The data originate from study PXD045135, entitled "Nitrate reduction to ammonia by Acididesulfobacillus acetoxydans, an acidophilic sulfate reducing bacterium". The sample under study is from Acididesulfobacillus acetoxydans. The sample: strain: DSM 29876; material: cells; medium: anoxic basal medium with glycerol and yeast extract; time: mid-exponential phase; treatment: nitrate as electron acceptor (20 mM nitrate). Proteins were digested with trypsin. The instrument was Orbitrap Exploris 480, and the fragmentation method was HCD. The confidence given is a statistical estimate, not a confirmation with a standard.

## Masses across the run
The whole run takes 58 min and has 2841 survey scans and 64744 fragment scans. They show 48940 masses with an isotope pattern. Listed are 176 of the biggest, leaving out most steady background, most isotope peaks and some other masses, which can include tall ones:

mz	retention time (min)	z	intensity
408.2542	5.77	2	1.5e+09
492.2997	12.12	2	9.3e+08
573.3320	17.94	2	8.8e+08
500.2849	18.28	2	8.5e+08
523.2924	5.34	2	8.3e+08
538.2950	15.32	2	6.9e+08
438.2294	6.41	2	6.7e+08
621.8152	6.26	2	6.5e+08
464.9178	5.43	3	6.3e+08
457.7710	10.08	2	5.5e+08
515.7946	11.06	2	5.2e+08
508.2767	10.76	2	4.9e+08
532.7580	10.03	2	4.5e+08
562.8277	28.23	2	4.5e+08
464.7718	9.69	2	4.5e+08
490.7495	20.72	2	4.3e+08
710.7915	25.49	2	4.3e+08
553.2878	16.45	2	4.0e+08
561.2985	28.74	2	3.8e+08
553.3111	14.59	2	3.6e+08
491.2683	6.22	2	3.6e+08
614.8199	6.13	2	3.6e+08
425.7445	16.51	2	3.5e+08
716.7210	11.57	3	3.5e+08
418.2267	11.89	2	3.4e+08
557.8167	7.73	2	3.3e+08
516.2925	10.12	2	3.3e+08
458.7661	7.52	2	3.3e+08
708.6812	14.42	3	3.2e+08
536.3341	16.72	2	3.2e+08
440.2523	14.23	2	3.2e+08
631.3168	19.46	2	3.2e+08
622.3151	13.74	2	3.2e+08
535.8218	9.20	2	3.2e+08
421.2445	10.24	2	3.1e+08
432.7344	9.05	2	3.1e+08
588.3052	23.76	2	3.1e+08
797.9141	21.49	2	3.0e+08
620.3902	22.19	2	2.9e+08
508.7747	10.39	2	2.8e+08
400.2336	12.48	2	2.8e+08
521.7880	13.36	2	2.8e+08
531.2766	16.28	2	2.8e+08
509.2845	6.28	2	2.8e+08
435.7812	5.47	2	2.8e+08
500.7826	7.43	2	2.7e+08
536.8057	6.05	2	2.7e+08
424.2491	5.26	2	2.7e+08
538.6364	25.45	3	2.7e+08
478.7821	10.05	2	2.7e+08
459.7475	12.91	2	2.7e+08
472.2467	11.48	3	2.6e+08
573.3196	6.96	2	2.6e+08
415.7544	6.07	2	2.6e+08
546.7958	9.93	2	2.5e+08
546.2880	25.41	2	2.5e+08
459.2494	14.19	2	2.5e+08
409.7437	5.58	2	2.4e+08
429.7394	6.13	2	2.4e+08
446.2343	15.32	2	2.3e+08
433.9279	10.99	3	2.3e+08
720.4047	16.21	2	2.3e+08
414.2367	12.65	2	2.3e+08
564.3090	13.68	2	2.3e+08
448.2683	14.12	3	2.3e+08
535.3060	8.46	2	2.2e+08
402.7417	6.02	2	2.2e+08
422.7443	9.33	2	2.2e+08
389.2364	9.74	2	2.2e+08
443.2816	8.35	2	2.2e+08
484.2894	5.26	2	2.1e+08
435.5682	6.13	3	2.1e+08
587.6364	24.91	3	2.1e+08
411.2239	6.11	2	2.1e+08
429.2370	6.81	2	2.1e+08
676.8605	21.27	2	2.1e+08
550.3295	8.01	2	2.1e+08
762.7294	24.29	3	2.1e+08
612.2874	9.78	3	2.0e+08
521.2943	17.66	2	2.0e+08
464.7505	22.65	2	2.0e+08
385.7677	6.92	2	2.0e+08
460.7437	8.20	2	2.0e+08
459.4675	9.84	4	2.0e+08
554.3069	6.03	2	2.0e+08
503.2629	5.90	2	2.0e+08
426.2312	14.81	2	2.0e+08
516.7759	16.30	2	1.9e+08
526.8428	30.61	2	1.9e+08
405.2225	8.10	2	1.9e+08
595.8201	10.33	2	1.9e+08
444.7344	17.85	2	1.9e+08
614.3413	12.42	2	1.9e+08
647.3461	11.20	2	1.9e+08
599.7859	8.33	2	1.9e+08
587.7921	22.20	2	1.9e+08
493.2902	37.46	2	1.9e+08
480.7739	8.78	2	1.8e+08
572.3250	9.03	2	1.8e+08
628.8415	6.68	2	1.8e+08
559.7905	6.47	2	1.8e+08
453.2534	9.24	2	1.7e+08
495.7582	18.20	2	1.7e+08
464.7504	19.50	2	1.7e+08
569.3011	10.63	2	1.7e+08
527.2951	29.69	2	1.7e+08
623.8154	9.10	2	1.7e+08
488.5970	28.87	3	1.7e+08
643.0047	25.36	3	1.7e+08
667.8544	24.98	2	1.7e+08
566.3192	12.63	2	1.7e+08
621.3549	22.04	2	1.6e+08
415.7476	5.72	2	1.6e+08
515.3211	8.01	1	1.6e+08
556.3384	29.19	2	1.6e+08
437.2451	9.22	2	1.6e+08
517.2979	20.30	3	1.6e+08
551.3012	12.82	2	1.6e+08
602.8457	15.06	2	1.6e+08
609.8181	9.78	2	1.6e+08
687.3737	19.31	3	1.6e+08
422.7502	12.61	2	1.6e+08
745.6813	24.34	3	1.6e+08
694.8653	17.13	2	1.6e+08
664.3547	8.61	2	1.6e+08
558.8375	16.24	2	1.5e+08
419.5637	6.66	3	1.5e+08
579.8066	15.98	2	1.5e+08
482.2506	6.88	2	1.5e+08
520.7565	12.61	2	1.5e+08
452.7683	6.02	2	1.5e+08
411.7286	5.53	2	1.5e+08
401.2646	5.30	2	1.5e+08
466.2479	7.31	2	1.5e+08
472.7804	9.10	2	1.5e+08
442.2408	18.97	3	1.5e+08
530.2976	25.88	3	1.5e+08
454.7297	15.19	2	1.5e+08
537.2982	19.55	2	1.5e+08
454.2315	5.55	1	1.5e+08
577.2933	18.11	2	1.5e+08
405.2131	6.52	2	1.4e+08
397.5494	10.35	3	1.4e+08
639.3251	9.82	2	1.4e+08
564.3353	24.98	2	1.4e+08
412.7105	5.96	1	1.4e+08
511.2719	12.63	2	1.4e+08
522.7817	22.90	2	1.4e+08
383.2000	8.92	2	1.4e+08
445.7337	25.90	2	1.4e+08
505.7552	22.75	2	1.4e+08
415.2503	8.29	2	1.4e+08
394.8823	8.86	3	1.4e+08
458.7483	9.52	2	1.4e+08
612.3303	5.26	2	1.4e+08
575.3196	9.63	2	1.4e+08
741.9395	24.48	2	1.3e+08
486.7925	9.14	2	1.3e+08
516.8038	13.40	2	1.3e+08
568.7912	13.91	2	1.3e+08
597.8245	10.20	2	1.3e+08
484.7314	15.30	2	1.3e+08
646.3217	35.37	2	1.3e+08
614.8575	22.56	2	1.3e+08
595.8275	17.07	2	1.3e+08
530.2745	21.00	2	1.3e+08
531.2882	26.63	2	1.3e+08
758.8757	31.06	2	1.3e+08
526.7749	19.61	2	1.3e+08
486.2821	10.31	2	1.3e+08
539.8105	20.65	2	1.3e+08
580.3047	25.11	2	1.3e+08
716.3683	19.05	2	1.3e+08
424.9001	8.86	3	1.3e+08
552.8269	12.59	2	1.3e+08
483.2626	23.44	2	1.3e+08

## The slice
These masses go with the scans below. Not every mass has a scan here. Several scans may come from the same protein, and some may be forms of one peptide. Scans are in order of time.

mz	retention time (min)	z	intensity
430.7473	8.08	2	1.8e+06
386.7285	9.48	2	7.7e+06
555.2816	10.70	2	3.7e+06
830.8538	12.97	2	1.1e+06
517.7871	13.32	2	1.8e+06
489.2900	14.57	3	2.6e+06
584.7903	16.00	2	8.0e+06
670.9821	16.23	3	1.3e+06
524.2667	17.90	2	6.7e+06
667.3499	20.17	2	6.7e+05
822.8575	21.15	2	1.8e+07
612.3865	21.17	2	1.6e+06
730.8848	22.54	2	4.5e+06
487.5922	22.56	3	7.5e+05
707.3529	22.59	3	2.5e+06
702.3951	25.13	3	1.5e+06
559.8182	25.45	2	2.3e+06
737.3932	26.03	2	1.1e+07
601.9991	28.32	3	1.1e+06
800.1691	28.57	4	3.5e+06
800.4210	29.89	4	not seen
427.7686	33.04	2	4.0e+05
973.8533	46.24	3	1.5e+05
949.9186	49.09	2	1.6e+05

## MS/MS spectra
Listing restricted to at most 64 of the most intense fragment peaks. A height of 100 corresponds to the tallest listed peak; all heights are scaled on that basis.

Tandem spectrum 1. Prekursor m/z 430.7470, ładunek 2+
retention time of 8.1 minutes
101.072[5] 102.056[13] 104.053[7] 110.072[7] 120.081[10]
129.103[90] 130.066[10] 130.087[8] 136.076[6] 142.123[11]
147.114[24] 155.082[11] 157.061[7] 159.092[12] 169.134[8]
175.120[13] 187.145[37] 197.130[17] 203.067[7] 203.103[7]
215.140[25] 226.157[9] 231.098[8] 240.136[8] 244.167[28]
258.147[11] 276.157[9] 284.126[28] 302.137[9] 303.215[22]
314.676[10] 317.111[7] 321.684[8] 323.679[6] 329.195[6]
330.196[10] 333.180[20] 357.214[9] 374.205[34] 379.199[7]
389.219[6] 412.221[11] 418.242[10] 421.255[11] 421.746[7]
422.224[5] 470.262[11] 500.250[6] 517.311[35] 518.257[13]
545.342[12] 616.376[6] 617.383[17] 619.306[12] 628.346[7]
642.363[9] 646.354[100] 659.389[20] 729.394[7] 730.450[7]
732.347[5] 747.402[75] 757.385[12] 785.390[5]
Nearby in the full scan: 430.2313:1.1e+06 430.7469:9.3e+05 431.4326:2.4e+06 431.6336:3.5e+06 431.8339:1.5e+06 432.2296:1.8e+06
Assignments: none
Interpretation: none found

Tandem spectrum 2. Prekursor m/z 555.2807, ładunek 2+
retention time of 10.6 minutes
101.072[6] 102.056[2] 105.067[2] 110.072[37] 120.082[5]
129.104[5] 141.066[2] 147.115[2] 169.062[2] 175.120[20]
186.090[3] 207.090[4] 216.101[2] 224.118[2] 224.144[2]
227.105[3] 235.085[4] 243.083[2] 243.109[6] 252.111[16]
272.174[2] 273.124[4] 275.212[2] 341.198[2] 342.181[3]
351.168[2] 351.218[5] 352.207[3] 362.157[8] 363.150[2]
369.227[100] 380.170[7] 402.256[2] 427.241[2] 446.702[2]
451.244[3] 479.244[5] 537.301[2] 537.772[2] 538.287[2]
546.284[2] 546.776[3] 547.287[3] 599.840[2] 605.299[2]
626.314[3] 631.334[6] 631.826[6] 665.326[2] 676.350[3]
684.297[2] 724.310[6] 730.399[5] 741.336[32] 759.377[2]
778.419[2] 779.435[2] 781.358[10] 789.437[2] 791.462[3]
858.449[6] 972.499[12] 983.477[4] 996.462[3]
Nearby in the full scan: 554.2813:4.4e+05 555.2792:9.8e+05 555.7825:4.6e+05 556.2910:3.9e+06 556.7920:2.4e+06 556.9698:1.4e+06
Assignments:
- 175.120: y1 +R
- 272.174: y2 +P
- 369.227: y3 +P
- 730.399: y6 +VFD
- 858.449: y7 +Q
- 972.499: y8 +N
- 252.111: b2 +HN
- 380.170: b3 +Q
- 479.244: b4 +V
- 626.314: b5 +F
- 741.336: b6 +D
- 351.218: y3-H2O
- 235.085: b2-NH3
- 362.157: b3-H2O
- 724.310: b6-NH3
- 224.118: a2
- 451.244: a4
- 243.109: int. NQ
- 342.181: int. NQV
- 101.072: imm(Q)
- 110.072: imm(H)
- 120.082: imm(F)
Interpretation: HNQVFDPPR, 99%
Source protein: 4Fe-4S ferredoxin-type, iron-sulphur binding domain protein (DEACI_0458, A0A8S0W6G6)

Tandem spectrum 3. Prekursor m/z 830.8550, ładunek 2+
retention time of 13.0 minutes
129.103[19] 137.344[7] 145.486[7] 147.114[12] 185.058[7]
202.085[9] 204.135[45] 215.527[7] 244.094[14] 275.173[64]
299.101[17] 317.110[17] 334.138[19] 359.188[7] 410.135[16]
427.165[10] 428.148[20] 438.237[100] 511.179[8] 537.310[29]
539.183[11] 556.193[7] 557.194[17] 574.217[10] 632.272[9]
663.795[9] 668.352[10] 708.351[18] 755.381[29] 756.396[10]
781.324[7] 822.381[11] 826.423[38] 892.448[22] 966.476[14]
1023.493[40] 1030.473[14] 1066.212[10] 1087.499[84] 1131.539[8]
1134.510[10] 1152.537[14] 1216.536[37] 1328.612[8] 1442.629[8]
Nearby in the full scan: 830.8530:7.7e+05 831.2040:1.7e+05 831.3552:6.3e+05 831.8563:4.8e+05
Assignments:
- 147.114: y1 +K
- 204.135: y2 +G
- 275.173: y3 +A
- 438.237: y4 +Y
- 537.310: y5 +V
- 668.352: y6 +M
- 755.381: y7 +S
- 826.423: y8 +A
- 1030.473: y10 +GM(ox)
- 1087.499: y11 +G
- 1216.536: y12 +E
- 202.085: b3 +GGS
- 317.110: b4 +D
- 574.217: b6 +QE
- 129.103: y1-H2O
- 966.476: y10-CH4SO
- 1023.493: y11-CH4SO
- 1152.537: y12-CH4SO
- 663.795: y13-H2O^2
- 1442.629: y14-NH3
- 299.101: b4-H2O
- 427.165: b5-H2O
- 428.148: b5-NH3
- 556.193: b6-H2O
- 557.194: b6-NH3
- 244.094: int. DQ
Interpretation: GGSDQEGGM(ox)ASMVYAGK, 99%
Source protein: M20/DapE protein YgeY (DEACI_0290, A0A8S0W5B2)

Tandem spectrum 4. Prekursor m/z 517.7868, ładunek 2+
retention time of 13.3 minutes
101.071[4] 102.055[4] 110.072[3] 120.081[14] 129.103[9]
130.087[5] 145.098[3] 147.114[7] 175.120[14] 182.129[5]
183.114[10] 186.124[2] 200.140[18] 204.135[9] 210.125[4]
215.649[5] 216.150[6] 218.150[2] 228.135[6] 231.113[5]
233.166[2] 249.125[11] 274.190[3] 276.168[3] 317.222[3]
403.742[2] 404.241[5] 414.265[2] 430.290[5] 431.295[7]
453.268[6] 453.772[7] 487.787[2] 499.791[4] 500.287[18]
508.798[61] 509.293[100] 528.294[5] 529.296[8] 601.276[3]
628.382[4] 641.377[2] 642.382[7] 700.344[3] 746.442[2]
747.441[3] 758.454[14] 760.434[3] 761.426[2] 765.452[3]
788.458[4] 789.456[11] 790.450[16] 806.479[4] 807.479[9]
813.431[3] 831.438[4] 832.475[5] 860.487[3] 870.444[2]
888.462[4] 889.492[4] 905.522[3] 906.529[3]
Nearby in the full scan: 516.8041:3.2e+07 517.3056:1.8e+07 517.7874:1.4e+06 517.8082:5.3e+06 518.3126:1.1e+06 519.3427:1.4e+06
Assignments:
- 147.114: y1 +K
- 204.135: y2 +G
- 317.222: y3 +L
- 758.454: y7
- 905.522: y8 +F
- 453.268: y8^2
- 831.438: b7
- 888.462: b8 +G
- 129.103: y1-H2O
- 130.087: y1-NH3
- 186.124: y2-H2O
- 601.276: b5-H2O
- 700.344: b6-H2O
- 813.431: b7-H2O
- 870.444: b8-H2O
- 102.055: a1
- 249.125: a2
- 120.081: imm(F)
Interpretation: EFGERVLGK, 99%
Source protein: 3-hydroxyacyl-CoA dehydrogenase, NAD binding domain protein (DEACI_1576, A0A8S0WYR0)

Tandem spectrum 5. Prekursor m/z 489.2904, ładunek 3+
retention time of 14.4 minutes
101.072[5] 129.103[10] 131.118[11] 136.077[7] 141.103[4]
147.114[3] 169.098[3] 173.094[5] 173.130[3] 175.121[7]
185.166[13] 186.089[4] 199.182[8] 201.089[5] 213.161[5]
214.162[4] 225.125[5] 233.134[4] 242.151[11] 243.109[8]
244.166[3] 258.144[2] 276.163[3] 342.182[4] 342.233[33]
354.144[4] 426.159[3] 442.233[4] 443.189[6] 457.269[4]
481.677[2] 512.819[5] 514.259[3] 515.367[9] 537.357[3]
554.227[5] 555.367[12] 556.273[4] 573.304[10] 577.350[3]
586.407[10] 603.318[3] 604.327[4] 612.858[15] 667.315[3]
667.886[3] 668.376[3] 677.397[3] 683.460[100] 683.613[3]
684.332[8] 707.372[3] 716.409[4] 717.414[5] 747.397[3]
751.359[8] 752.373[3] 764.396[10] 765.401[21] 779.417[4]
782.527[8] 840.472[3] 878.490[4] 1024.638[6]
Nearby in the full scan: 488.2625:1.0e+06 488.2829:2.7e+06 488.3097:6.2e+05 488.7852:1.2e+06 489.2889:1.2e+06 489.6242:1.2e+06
Assignments:
- 147.114: y1 +K
- 515.367: y4 +LVR
- 586.407: y5 +A
- 683.460: y6 +P
- 342.233: y6^2
- 782.527: y7 +V
- 1024.638: y10 +GGQ
- 512.819: y10^2
- 612.858: y12^2 +AE
- 242.151: b2 +IQ
- 442.233: b4 +AE
- 556.273: b6 +GG
- 684.332: b7 +Q
- 129.103: y1-H2O
- 667.886: y13-H2O^2
- 668.376: y13-NH3^2
- 225.125: b2-NH3
- 667.315: b7-NH3
- 765.401: b8-H2O
- 141.103: int. PA-CO
- 169.098: int. PA
- 173.094: int. AE-CO
- 185.166: int. LV-CO
- 186.089: int. GQ
- 201.089: int. AE
- 213.161: int. LV
- 243.109: int. GGQ
- 537.357: int. PALVR
- 101.072: imm(Q)
Interpretation: IQAEGGQVPALVRK, 99%
Source protein: 3-hydroxyacyl-CoA dehydrogenase, NAD binding domain protein (DEACI_1576, A0A8S0WYR0)

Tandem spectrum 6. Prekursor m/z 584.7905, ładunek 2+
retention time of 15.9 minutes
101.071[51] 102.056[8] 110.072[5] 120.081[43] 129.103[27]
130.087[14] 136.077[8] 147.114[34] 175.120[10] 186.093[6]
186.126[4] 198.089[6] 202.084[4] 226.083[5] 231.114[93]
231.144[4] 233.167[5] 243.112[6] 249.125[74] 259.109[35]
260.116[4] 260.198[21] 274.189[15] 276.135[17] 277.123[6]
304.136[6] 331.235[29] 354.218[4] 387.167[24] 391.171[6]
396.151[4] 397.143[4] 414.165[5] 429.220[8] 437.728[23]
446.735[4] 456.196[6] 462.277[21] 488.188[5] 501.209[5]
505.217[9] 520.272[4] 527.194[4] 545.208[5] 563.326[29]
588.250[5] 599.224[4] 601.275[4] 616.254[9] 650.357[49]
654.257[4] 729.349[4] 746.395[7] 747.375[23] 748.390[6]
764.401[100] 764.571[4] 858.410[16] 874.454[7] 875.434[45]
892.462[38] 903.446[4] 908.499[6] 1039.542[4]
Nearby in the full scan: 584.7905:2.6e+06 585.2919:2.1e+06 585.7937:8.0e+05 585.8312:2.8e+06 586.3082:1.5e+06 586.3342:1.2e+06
Assignments:
- 147.114: y1 +K
- 260.198: y2 +L
- 331.235: y3 +A
- 462.277: y4 +M
- 563.326: y5 +T
- 650.357: y6 +S
- 764.401: y7 +N
- 892.462: y8 +Q
- 446.735: y8^2
- 520.272: y9^2 +F
- 277.123: b2 +EF
- 129.103: y1-H2O
- 130.087: y1-NH3
- 746.395: y7-H2O
- 747.375: y7-NH3
- 874.454: y8-H2O
- 875.434: y8-NH3
- 437.728: y8-H2O^2
- 259.109: b2-H2O
- 387.167: b3-H2O
- 501.209: b4-H2O
- 588.250: b5-H2O
- 102.056: a1
- 249.125: a2
- 202.084: int. NS
- 243.112: int. QN
- 276.135: int. FQ
- 304.136: int. TMA
- 101.071: imm(Q)
- 120.081: imm(F)
Interpretation: EFQNSTMALK, 99%
Source protein: 3-hydroxyacyl-CoA dehydrogenase, NAD binding domain protein (DEACI_1576, A0A8S0WYR0)

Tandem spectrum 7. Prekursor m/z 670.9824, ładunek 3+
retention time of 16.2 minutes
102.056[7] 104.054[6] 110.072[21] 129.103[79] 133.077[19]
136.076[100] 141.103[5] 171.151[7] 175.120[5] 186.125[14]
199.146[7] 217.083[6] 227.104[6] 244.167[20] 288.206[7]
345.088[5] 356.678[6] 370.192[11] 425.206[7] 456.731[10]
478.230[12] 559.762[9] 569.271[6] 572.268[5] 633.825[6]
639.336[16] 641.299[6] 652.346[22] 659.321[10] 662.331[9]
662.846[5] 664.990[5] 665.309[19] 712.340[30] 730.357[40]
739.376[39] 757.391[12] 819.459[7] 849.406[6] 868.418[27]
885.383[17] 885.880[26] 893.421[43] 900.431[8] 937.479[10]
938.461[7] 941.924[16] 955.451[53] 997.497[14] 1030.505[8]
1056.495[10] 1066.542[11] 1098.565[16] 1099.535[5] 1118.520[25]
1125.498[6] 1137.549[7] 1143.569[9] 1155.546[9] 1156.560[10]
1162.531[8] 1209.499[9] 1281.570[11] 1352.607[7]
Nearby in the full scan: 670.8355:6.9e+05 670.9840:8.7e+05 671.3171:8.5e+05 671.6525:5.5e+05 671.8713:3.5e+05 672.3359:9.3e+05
Assignments:
- 652.346: y5
- 739.376: y6 +S
- 370.192: y6^2
- 868.418: y7 +E
- 955.451: y8 +S
- 478.230: y8^2
- 1118.520: y9 +Y
- 559.762: y9^2
- 1281.570: y10 +Y
- 641.299: y10^2
- 1352.607: y11 +A
- 885.383: y16^2
- 941.924: y17^2 +L
- 659.321: b7
- 730.357: b8 +A
- 893.421: b9 +Y
- 1056.495: b10 +Y
- 572.268: b11^2 +S
- 129.103: y1-H2O
- 141.103: b3-H2O^2
- 712.340: b8-H2O
- 356.678: b8-H2O^2
- 1125.498: b11-H2O
- 665.309: prec-NH3^3
- 217.083: int. SE
- 102.056: imm(E)
- 104.054: imm(M)
- 136.076: imm(Y)
- 885.880: y16^2 M+1
Interpretation: KLGDGGMAYYSESGYREK, 99%
Source protein: 3-hydroxyacyl-CoA dehydrogenase, NAD binding domain protein (DEACI_1576, A0A8S0WYR0)

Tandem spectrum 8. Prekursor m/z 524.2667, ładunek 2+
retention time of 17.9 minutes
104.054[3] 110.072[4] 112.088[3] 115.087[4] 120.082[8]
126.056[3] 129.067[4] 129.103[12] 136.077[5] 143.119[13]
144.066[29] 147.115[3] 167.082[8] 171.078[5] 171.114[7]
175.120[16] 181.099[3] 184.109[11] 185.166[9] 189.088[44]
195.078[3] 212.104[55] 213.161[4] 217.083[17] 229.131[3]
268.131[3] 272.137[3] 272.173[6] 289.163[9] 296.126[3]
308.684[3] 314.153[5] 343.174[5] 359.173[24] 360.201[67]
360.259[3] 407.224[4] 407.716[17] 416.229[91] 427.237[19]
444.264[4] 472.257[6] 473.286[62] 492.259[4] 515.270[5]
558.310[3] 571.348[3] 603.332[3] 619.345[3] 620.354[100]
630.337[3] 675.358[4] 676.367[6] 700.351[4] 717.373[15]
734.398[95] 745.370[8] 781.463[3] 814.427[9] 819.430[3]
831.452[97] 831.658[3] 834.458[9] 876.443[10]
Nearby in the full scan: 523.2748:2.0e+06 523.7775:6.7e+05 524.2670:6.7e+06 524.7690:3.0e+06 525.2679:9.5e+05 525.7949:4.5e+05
Assignments:
- 175.120: y1 +R
- 289.163: y2 +N
- 360.201: y3 +A
- 473.286: y4 +I
- 620.354: y5 +F
- 734.398: y6 +N
- 831.452: y7 +P
- 416.229: y7^2
- 217.083: b2 +DT
- 272.137: y2-NH3
- 343.174: y3-NH3
- 603.332: y5-NH3
- 717.373: y6-NH3
- 814.427: y7-NH3
- 407.716: y7-NH3^2
- 296.126: b3-H2O
- 189.088: a2
- 184.109: int. PN-CO
- 212.104: int. PN
- 359.173: int. PNF
- 472.257: int. PNFI
- 112.088: imm(R-NH3)
- 120.082: imm(F)
Interpretation: DTPNFIANR, 99%
Source protein: 3-hydroxyacyl-CoA dehydrogenase, NAD binding domain protein (DEACI_1576, A0A8S0WYR0)

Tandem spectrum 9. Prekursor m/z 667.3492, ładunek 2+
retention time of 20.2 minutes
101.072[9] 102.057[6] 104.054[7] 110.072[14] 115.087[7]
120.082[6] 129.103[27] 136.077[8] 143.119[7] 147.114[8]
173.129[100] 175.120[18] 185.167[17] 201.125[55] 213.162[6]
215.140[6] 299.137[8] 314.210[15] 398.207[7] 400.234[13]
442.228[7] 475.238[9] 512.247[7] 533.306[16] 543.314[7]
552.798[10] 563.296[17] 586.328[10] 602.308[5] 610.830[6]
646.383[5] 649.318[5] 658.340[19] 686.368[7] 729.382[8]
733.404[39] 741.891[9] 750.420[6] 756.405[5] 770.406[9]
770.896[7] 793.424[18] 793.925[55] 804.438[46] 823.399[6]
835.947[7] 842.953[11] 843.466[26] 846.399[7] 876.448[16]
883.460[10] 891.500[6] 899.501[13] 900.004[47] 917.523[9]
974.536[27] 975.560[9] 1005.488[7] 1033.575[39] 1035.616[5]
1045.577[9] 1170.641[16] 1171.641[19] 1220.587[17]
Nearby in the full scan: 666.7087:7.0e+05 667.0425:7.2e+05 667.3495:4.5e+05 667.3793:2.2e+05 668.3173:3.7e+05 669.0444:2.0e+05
Assignments:
- 175.120: y1 +R
- 400.234: y3 +PQ
- 563.296: y4 +Y
- 733.404: y6 +GI
- 804.438: y7 +A
- 917.523: y8 +L
- 974.536: y9 +G
- 1045.577: y10 +A
- 1171.641: y12-H2O
- 512.247: b7-H2O
- 658.340: prec-H2O^2
- 101.072: imm(Q)
- 136.077: imm(Y)
Interpretation: GSGSAGLAGIYPQR, 99%
Source protein: tRNA(Ile)-lysidine synthase (tilS, A0A8S0W1U3)

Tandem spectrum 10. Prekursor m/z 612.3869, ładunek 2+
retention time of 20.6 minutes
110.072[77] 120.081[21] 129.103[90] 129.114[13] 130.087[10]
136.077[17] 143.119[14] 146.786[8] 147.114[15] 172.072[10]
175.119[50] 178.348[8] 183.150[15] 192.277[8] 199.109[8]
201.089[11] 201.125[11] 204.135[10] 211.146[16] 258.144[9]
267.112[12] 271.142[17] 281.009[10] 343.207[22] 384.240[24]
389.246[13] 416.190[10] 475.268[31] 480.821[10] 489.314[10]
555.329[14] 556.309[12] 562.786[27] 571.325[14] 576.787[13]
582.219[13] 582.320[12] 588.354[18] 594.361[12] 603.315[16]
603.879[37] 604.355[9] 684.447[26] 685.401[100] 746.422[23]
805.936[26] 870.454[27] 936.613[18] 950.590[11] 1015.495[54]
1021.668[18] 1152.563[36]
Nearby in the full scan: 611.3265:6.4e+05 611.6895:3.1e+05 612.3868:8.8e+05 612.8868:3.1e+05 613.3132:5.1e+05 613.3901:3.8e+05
Assignments:
- 175.119: y1 +R
- 684.447: y6
- 172.072: b2 +NG
- 271.142: b3 +V
- 950.590: b9
- 343.207: y3-H2O
- 936.613: y8-NH3
- 603.879: prec-NH3^2
- 129.114: imm(R)
Interpretation: NGVIRPLLSVR, 98%
Source protein: tRNA(Ile)-lysidine synthase (tilS, A0A8S0W1U3)

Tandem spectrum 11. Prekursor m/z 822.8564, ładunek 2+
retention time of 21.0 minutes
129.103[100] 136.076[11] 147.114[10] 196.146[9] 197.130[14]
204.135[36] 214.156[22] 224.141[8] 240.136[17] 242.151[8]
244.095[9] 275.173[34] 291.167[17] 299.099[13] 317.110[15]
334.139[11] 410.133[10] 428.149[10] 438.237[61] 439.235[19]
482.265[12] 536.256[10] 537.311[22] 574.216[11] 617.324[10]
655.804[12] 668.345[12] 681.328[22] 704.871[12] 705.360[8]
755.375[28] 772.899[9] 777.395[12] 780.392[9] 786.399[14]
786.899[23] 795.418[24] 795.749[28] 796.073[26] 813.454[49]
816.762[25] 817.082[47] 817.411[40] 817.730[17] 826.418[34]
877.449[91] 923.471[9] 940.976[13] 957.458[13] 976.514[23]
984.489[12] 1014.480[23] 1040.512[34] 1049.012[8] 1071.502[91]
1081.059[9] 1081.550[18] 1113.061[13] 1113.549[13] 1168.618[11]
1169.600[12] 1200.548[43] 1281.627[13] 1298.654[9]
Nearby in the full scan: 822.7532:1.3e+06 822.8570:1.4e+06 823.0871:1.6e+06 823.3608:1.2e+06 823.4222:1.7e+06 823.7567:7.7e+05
Relative to scan 3, the neutral mass is about 16.00 Da lighter. The peaks in common include scan 3's y1, y2, y3, y4, y5, y6, y7 and y8. Shifted by that mass: that scan's y10 to 1014.480, y11 to 1071.502, y12 to 1200.548.
Assignments:
- 147.114: y1 +K
- 204.135: y2 +G
- 275.173: y3 +A
- 438.237: y4 +Y
- 537.311: y5 +V
- 668.345: y6 +M
- 755.375: y7 +S
- 826.418: y8 +A
- 957.458: y9 +M
- 1014.480: y10 +G
- 1071.502: y11 +G
- 536.256: y11^2
- 1200.548: y12 +E
- 317.110: b4
- 574.216: b6 +QE
- 129.103: y1-H2O
- 655.804: y13-H2O^2
- 299.099: b4-H2O
- 428.149: b5-NH3
- 244.095: int. EGG
- 136.076: imm(Y)
Interpretation: GGSDQEGGMASMVYAGK, 99%
Source protein: M20/DapE protein YgeY (DEACI_0290, A0A8S0W5B2)
Probable co-eluting peptide: QLKESPWASAAEKYPVGSM(ox)VSGK, 3+, precursor 822.75. Ions: b2 242.151, y3 291.167, y7 681.328, y8 780.392, y9 877.449, y10 1040.512, y11 1168.618, b11 1169.600

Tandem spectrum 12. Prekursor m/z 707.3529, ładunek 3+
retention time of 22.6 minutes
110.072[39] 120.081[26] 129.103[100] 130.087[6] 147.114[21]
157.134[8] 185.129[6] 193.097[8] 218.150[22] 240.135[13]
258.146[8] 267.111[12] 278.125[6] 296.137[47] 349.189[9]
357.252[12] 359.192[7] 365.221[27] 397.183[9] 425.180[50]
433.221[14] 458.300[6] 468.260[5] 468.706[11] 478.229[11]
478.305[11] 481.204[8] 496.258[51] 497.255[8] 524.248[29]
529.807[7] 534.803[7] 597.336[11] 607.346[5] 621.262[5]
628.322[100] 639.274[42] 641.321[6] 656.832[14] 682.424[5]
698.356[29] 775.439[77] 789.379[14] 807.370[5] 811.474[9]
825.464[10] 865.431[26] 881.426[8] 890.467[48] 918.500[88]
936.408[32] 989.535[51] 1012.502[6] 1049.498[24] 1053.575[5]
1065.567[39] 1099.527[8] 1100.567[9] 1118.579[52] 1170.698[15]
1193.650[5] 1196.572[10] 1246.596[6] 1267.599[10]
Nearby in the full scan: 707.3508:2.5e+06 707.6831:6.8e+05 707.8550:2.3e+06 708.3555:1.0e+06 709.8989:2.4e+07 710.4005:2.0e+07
Assignments:
- 865.431: y8
- 433.221: y8^2
- 1012.502: y9 +F
- 1099.527: y10 +S
- 1246.596: y11 +F
- 789.379: y14^2 +PYA
- 881.426: y16^2 +PS
- 258.146: b2 +EK
- 359.192: b3 +T
- 240.135: b2-H2O
- 110.072: imm(H)
- 120.081: imm(F)
Interpretation: EKTPSPYAFSFPEAHQAGR, 90%
Source protein: 3-hydroxyacyl-CoA dehydrogenase, NAD binding domain protein (DEACI_1576, A0A8S0WYR0)
Probable co-eluting peptide: TGHEVDPAEIFAK, 2+, precursor 707.36. Ions: y1 147.114, y2 218.150, b3 296.137, y3 365.221, b4 425.180, y4 478.305, b5 524.248, y5 607.346, b6 639.274, y7 775.439, b8 807.370, y8 890.467, b9 936.408, y9 989.535, b10 1049.498, y10 1118.579, b12 1267.599

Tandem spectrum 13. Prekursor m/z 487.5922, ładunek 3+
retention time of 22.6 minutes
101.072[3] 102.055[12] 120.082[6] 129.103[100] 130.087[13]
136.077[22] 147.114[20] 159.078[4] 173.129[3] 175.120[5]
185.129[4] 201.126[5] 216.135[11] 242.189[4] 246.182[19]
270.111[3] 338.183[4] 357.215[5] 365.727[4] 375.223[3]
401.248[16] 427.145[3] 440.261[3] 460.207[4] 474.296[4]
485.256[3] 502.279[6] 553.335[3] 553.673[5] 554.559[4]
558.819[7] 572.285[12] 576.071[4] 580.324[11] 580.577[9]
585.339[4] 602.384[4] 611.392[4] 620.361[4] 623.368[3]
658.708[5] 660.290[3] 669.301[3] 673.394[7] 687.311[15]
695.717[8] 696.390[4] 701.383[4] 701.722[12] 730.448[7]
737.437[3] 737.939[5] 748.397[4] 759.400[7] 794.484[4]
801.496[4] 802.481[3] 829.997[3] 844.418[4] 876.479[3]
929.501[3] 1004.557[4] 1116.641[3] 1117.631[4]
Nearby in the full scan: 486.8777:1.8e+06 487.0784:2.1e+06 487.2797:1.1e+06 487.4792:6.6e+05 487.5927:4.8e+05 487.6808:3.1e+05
Assignments:
- 175.120: y1 +R
- 338.183: y2 +Y
- 485.256: y3 +F
- 572.285: y4 +S
- 687.311: y5 +D
- 242.189: b2 +KL
- 611.392: b6
- 669.301: y5-H2O
- 101.072: imm(Q)
- 120.082: imm(F)
- 136.077: imm(Y)
Interpretation: KLLAQGYDSFYR, 99%
Source protein: 3-hydroxyacyl-CoA dehydrogenase, NAD binding domain protein (DEACI_1576, A0A8S0WYR0)

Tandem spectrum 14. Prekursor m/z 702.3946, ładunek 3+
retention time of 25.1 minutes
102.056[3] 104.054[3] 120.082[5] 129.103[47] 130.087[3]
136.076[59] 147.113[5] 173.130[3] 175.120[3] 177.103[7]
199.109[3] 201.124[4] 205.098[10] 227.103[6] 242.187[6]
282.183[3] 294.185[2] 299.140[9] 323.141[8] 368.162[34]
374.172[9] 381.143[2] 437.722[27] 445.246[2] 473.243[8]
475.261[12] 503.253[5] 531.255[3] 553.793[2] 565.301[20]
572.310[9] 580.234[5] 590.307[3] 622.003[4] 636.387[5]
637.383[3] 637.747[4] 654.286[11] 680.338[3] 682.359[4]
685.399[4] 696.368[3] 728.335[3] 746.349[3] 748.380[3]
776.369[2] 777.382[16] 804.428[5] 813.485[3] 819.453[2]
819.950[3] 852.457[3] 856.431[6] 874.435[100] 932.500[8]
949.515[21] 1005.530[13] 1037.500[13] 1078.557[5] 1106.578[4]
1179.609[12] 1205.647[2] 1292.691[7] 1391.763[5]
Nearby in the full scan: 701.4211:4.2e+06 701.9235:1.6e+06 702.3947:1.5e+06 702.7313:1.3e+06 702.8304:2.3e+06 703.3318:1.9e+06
Assignments:
- 175.120: y1 +R
- 636.387: y5
- 852.457: y7 +TD
- 949.515: y8 +P
- 475.261: y8^2
- 1078.557: y9 +E
- 1179.609: y10 +T
- 590.307: y10^2
- 1292.691: y11 +I
- 1391.763: y12 +V
- 819.453: y14^2 +FV
- 932.500: y16^2 +PE
- 622.003: y16^3
- 242.187: b2 +LK
- 813.485: b7
- 374.172: int. PEF
- 473.243: int. PEFV
- 572.310: int. PEFVV
- 685.399: int. PEFVVI
- 102.056: imm(E)
- 120.082: imm(F)
- 136.076: imm(Y)
- 819.950: y14^2 M+1
Interpretation: LKPEFVVITEPTDGKIYR, 99%
Source protein: M20/DapE protein YgeY (DEACI_0290, A0A8S0W5B2)
Probable co-eluting peptide: GFYYPPDPASYK, 2+, precursor 702.83. Ions: y1 147.113, b2 205.098, b3 368.162, y5 565.301, y7 777.382, y8 874.435, y9 1037.500

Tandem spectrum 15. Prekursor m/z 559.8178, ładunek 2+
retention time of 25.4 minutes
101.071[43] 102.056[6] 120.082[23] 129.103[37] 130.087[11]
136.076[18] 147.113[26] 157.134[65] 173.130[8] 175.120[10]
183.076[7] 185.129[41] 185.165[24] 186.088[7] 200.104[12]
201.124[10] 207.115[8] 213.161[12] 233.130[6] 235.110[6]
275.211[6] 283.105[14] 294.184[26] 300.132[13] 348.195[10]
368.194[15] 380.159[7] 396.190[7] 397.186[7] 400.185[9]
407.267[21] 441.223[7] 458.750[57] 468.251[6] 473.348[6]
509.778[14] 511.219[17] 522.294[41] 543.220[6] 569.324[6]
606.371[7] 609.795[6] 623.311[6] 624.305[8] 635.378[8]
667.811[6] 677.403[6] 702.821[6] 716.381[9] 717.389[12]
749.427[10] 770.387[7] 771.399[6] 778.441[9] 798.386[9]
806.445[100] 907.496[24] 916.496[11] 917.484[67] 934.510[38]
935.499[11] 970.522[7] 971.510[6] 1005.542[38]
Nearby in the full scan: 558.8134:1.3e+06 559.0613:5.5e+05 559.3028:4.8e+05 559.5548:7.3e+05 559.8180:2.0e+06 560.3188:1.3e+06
Assignments:
- 147.113: y1 +K
- 294.184: y2 +F
- 407.267: y3 +L
- 522.294: y4 +D
- 635.378: y5 +I
- 749.427: y6 +N
- 806.445: y7 +G
- 934.510: y8 +Q
- 1005.542: y9 +A
- 185.129: b2 +LA
- 129.103: y1-H2O
- 130.087: y1-NH3
- 916.496: y8-H2O
- 917.484: y8-NH3
- 458.750: y8-H2O^2
- 157.134: a2
- 186.088: int. QG
- 200.104: int. AQ
- 300.132: int. QGN
- 400.185: int. GNID
- 101.071: imm(Q)
- 120.082: imm(F)
Interpretation: LAQGNIDLFK, 99%
Source protein: 4Fe-4S ferredoxin-type, iron-sulphur binding domain protein (DEACI_0458, A0A8S0W6G6)

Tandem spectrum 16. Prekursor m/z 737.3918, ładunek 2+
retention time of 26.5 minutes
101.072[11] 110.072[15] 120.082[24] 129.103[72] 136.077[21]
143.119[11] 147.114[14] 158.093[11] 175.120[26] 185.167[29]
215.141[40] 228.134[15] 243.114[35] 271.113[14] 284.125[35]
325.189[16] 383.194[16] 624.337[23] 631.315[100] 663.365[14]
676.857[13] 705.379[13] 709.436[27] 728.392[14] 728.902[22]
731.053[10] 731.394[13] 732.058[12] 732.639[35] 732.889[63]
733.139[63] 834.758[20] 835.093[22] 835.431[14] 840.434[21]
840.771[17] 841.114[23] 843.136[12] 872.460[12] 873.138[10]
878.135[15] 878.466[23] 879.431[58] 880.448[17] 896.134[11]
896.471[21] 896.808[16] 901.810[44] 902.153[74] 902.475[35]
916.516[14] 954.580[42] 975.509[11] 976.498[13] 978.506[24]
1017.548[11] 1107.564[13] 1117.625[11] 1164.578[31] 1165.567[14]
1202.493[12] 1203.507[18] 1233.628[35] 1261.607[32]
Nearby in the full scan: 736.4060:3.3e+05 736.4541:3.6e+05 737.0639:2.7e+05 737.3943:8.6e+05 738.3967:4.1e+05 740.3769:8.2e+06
Assignments:
- 175.120: y1 +R
- 663.365: y5
- 879.431: y7 +SE
- 978.506: y8 +V
- 1107.564: y9 +E
- 1164.578: y10 +G
- 1261.607: y11 +P
- 631.315: y11^2
- 158.093: y1-NH3
- 185.167: a2
- 728.392: prec-H2O^2
- 284.125: int. PGE
- 383.194: int. VPGE
- 120.082: imm(F)
Interpretation: LVPGEVSENFNIR, 99%
Source protein: 4Fe-4S ferredoxin-type, iron-sulphur binding domain protein (DEACI_0458, A0A8S0W6G6)

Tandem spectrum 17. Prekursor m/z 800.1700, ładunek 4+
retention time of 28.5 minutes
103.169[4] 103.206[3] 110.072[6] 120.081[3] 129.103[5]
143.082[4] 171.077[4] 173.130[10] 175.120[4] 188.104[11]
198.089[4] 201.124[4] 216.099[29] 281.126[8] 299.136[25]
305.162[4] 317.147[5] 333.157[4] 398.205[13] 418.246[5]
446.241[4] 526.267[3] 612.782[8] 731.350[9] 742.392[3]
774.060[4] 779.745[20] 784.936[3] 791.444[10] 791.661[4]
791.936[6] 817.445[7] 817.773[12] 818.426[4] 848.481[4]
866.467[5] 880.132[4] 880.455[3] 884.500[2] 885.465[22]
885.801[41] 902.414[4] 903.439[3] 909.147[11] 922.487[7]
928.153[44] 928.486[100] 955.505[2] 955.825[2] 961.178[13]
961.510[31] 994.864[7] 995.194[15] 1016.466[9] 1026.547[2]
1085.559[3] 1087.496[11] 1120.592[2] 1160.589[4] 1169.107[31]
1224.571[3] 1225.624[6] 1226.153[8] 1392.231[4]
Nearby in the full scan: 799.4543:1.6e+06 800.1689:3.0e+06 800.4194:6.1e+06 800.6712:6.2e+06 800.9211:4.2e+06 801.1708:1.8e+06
Assignments:
- 175.120: y1 +R
- 731.350: y6
- 902.414: y8 +GN
- 1016.466: y9 +N
- 1087.496: y10 +A
- 1224.571: y11 +H
- 612.782: y11^2
- 1120.592: y21^2
- 1169.107: y22^2 +P
- 779.745: y22^3
- 817.445: y23^3 +L
- 866.467: y24^3 +F
- 885.465: y25^3 +G
- 909.147: y26^3 +A
- 928.153: y27^3 +G
- 961.178: y28^3 +V
- 994.864: y29^3 +T
- 216.099: b2 +NT
- 317.147: b3 +T
- 1160.589: y22-NH3^2
- 198.089: b2-H2O
- 299.136: b3-H2O
- 398.205: b4-H2O
- 526.267: b6-H2O
- 922.487: b19-NH3^2
- 1225.624: b25-NH3^2
- 188.104: a2
- 173.130: int. TV-CO
- 201.124: int. TV
- 333.157: int. GAGF
- 110.072: imm(H)
- 120.081: imm(F)
- 817.773: y23^3 M+1
- 885.801: y25^3 M+1
- 928.486: y27^3 M+1
- 961.510: y28^3 M+1
- 995.194: y29^3 M+1
Interpretation: NTTVGAGFLPAHLRPIAGSLHANGNPWSGER, 99%
Source protein: 4Fe-4S ferredoxin-type, iron-sulphur binding domain protein (DEACI_0458, A0A8S0W6G6)

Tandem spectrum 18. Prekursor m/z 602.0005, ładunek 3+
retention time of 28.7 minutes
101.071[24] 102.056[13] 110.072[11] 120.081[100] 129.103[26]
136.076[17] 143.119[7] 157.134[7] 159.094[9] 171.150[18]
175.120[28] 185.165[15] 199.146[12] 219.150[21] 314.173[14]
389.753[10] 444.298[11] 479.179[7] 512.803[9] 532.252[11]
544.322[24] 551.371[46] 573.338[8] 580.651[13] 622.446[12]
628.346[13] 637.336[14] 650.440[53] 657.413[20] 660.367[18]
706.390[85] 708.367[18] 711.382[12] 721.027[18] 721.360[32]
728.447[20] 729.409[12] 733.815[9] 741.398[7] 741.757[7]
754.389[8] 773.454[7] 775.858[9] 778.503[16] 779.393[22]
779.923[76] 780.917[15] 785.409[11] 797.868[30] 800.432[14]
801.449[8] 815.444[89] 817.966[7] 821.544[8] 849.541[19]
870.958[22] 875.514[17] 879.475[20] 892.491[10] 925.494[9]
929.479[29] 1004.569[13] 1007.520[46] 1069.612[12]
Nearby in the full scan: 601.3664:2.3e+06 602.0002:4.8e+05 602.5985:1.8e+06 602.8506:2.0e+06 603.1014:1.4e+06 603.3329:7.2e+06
Assignments:
- 175.120: y1 +R
- 544.322: y4 +QQI
- 657.413: y5 +L
- 728.447: y6 +A
- 875.514: y7 +F
- 1004.569: y8 +E
- 628.346: b6
- 729.409: b7 +T
- 800.432: b8 +A
- 929.479: b9 +E
- 815.444: b15^2
- 708.367: y13-H2O^2
- 711.382: b7-H2O
- 101.071: imm(Q)
- 102.056: imm(E)
- 120.081: imm(F)
Interpretation: RLTAGETAEFALQQIR, 90%
Source protein: M20/DapE protein YgeY (DEACI_0290, A0A8S0W5B2)
Probable co-eluting peptide: AIRPLVQAFGERPQALSEVGLR, 4+, precursor 602.60. Ions: y4 444.298, b5 551.371, y5 573.338, b6 650.440, y7 773.454, b7 778.503, b8 849.541, y10 1069.612

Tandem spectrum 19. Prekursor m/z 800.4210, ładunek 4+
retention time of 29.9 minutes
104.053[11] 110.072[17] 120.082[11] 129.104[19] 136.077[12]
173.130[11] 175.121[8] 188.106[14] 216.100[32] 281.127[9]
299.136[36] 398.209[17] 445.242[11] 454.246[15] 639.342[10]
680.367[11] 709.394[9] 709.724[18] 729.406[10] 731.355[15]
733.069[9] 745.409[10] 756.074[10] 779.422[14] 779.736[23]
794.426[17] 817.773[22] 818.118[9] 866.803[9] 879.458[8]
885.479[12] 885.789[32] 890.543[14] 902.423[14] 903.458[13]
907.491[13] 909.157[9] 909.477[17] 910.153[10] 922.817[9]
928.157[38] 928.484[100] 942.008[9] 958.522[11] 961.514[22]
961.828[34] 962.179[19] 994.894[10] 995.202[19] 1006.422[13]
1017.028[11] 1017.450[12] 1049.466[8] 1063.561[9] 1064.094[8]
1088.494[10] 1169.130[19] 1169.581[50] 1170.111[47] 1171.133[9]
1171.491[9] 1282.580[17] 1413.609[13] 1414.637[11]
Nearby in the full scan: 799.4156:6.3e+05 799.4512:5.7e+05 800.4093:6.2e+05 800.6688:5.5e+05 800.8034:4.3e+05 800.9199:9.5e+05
Compared with scan 17, the neutral mass is about 1.00 Da heavier. The peaks in common include scan 17's b2, y1, y6 and y8. Shifted by that mass, divided by the ion's charge: scan 17's y9 to 1017.450, y10 to 1088.494, y23^3 to 817.773, y24^3 to 866.803, y25^3 to 885.789.
Assignments:
- 175.121: y1 +R
- 731.355: y6
- 902.423: y8 +GN
- 1017.450: y9 +N(deam)
- 1088.494: y10 +A
- 1017.028: y19^2
- 817.773: y23^3
- 866.803: y24^3 +F
- 885.789: y25^3 +G
- 909.477: y26^3 +A
- 928.484: y27^3 +G
- 961.514: y28^3 +V
- 995.202: y29^3 +T
- 216.100: b2 +NT
- 958.522: b10
- 299.136: b3-H2O
- 398.209: b4-H2O
- 709.394: b14-H2O^2
- 1169.130: b24-NH3^2
- 188.106: a2
- 110.072: imm(H)
- 120.082: imm(F)
Interpretation: NTTVGAGFLPAHLRPIAGSLHAN(deam)GNPWSGER, 85%; or anything else, 15%
Source protein: 4Fe-4S ferredoxin-type, iron-sulphur binding domain protein (DEACI_0458, A0A8S0W6G6)

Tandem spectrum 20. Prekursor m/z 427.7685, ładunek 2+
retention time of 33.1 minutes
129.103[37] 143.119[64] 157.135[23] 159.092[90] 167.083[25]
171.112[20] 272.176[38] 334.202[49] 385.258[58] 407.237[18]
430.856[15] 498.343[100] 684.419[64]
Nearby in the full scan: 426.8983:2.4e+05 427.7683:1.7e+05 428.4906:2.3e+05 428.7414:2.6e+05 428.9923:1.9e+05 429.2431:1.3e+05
Assignments:
- 272.176: y2 +PR
- 385.258: y3 +L
- 498.343: y4 +L
- 684.419: y5 +W
- 171.112: b2 +GL
- 334.202: y5-NH3^2
- 143.119: a2
- 159.092: imm(W)
Interpretation: GLWLLPR, 99%
Source protein: tRNA(Ile)-lysidine synthase (tilS, A0A8S0W1U3)

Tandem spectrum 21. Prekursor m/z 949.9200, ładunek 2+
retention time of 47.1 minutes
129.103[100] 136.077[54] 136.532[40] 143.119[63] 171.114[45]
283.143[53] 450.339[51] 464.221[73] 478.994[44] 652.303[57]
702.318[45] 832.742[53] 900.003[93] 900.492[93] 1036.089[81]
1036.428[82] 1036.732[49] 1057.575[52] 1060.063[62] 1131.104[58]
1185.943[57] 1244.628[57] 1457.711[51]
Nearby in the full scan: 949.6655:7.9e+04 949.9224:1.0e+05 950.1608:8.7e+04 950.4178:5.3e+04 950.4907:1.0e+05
Assignments: none
Interpretation: no confident match

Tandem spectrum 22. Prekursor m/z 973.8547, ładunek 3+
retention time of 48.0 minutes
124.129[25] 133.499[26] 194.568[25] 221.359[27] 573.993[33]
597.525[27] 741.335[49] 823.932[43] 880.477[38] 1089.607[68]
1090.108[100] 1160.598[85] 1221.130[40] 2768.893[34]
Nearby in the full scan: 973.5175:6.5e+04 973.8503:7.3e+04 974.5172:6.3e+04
Assignments:
- 1160.598: y10
- 1090.108: y19^2
- 1221.130: y21^2 +FD
- 741.335: b6
- 823.932: b14^2
- 880.477: b15^2 +I
Interpretation: HNQVFDPPRELIQ(deam)AIPGVEFVELDR, 40%; or HNQVFDPPRELIQAIPGVEFVELDR at M+1, 10%; or anything else, 50%
Source protein: 4Fe-4S ferredoxin-type, iron-sulphur binding domain protein (DEACI_0458, A0A8S0W6G6), if the peptide is right

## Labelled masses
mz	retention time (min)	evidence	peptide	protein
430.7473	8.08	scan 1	no label	-
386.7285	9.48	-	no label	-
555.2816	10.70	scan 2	HNQVFDPPR	4Fe-4S ferredoxin-type, iron-sulphur binding domain protein (A0A8S0W6G6)
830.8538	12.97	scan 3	GGSDQEGGM(ox)ASMVYAGK	M20/DapE protein YgeY (A0A8S0W5B2)
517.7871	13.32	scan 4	EFGERVLGK	3-hydroxyacyl-CoA dehydrogenase, NAD binding domain protein (A0A8S0WYR0)
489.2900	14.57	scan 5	IQAEGGQVPALVRK	3-hydroxyacyl-CoA dehydrogenase, NAD binding domain protein (A0A8S0WYR0)
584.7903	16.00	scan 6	EFQNSTMALK	3-hydroxyacyl-CoA dehydrogenase, NAD binding domain protein (A0A8S0WYR0)
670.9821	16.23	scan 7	KLGDGGMAYYSESGYREK	3-hydroxyacyl-CoA dehydrogenase, NAD binding domain protein (A0A8S0WYR0)
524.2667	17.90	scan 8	DTPNFIANR	3-hydroxyacyl-CoA dehydrogenase, NAD binding domain protein (A0A8S0WYR0)
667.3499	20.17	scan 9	GSGSAGLAGIYPQR	tilS
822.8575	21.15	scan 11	GGSDQEGGMASMVYAGK	M20/DapE protein YgeY (A0A8S0W5B2)
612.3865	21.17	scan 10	NGVIRPLLSVR	tilS
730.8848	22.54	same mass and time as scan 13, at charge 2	KLLAQGYDSFYR	3-hydroxyacyl-CoA dehydrogenase, NAD binding domain protein (A0A8S0WYR0)
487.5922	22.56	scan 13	KLLAQGYDSFYR	3-hydroxyacyl-CoA dehydrogenase, NAD binding domain protein (A0A8S0WYR0)
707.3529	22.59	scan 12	EKTPSPYAFSFPEAHQAGR	3-hydroxyacyl-CoA dehydrogenase, NAD binding domain protein (A0A8S0WYR0)
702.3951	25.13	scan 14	LKPEFVVITEPTDGKIYR	M20/DapE protein YgeY (A0A8S0W5B2)
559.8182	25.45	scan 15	LAQGNIDLFK	4Fe-4S ferredoxin-type, iron-sulphur binding domain protein (A0A8S0W6G6)
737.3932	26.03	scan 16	LVPGEVSENFNIR	4Fe-4S ferredoxin-type, iron-sulphur binding domain protein (A0A8S0W6G6)
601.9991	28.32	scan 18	RLTAGETAEFALQQIR	M20/DapE protein YgeY (A0A8S0W5B2)
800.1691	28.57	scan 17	NTTVGAGFLPAHLRPIAGSLHANGNPWSGER	4Fe-4S ferredoxin-type, iron-sulphur binding domain protein (A0A8S0W6G6)
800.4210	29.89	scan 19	NTTVGAGFLPAHLRPIAGSLHAN(deam)GNPWSGER	4Fe-4S ferredoxin-type, iron-sulphur binding domain protein (A0A8S0W6G6)
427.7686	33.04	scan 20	GLWLLPR	tilS
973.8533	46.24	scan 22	HNQVFDPPRELIQ(deam)AIPGVEFVELDR (only a guess)	4Fe-4S ferredoxin-type, iron-sulphur binding domain protein (A0A8S0W6G6), if the peptide is right
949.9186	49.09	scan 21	no label	-

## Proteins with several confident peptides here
- Scans 2, 15, 16, 17 and 19: 4 peptides of 4Fe-4S ferredoxin-type, iron-sulphur binding domain protein (DEACI_0458, A0A8S0W6G6). These scans cover residues 40-52, 99-129, 208-217 and 285-293 of its 390 residues. Scan 22 may belong here too.
- Scans 3, 11, 14 and 18: 3 peptides of M20/DapE protein YgeY (DEACI_0290, A0A8S0W5B2). These scans cover residues 107-123, 161-178 and 261-276 of its 414 residues.
- Scans 4, 5, 6, 7, 8, 12 and 13: 7 peptides of 3-hydroxyacyl-CoA dehydrogenase, NAD binding domain protein (DEACI_1576, A0A8S0WYR0). These scans cover residues 187-195, 202-210, 416-475 and 562-571 of its 795 residues.
- Scans 9, 10 and 20: 3 peptides of tRNA(Ile)-lysidine synthase (tilS, A0A8S0W1U3). These scans cover residues 144-168 and 317-323 of its 494 residues.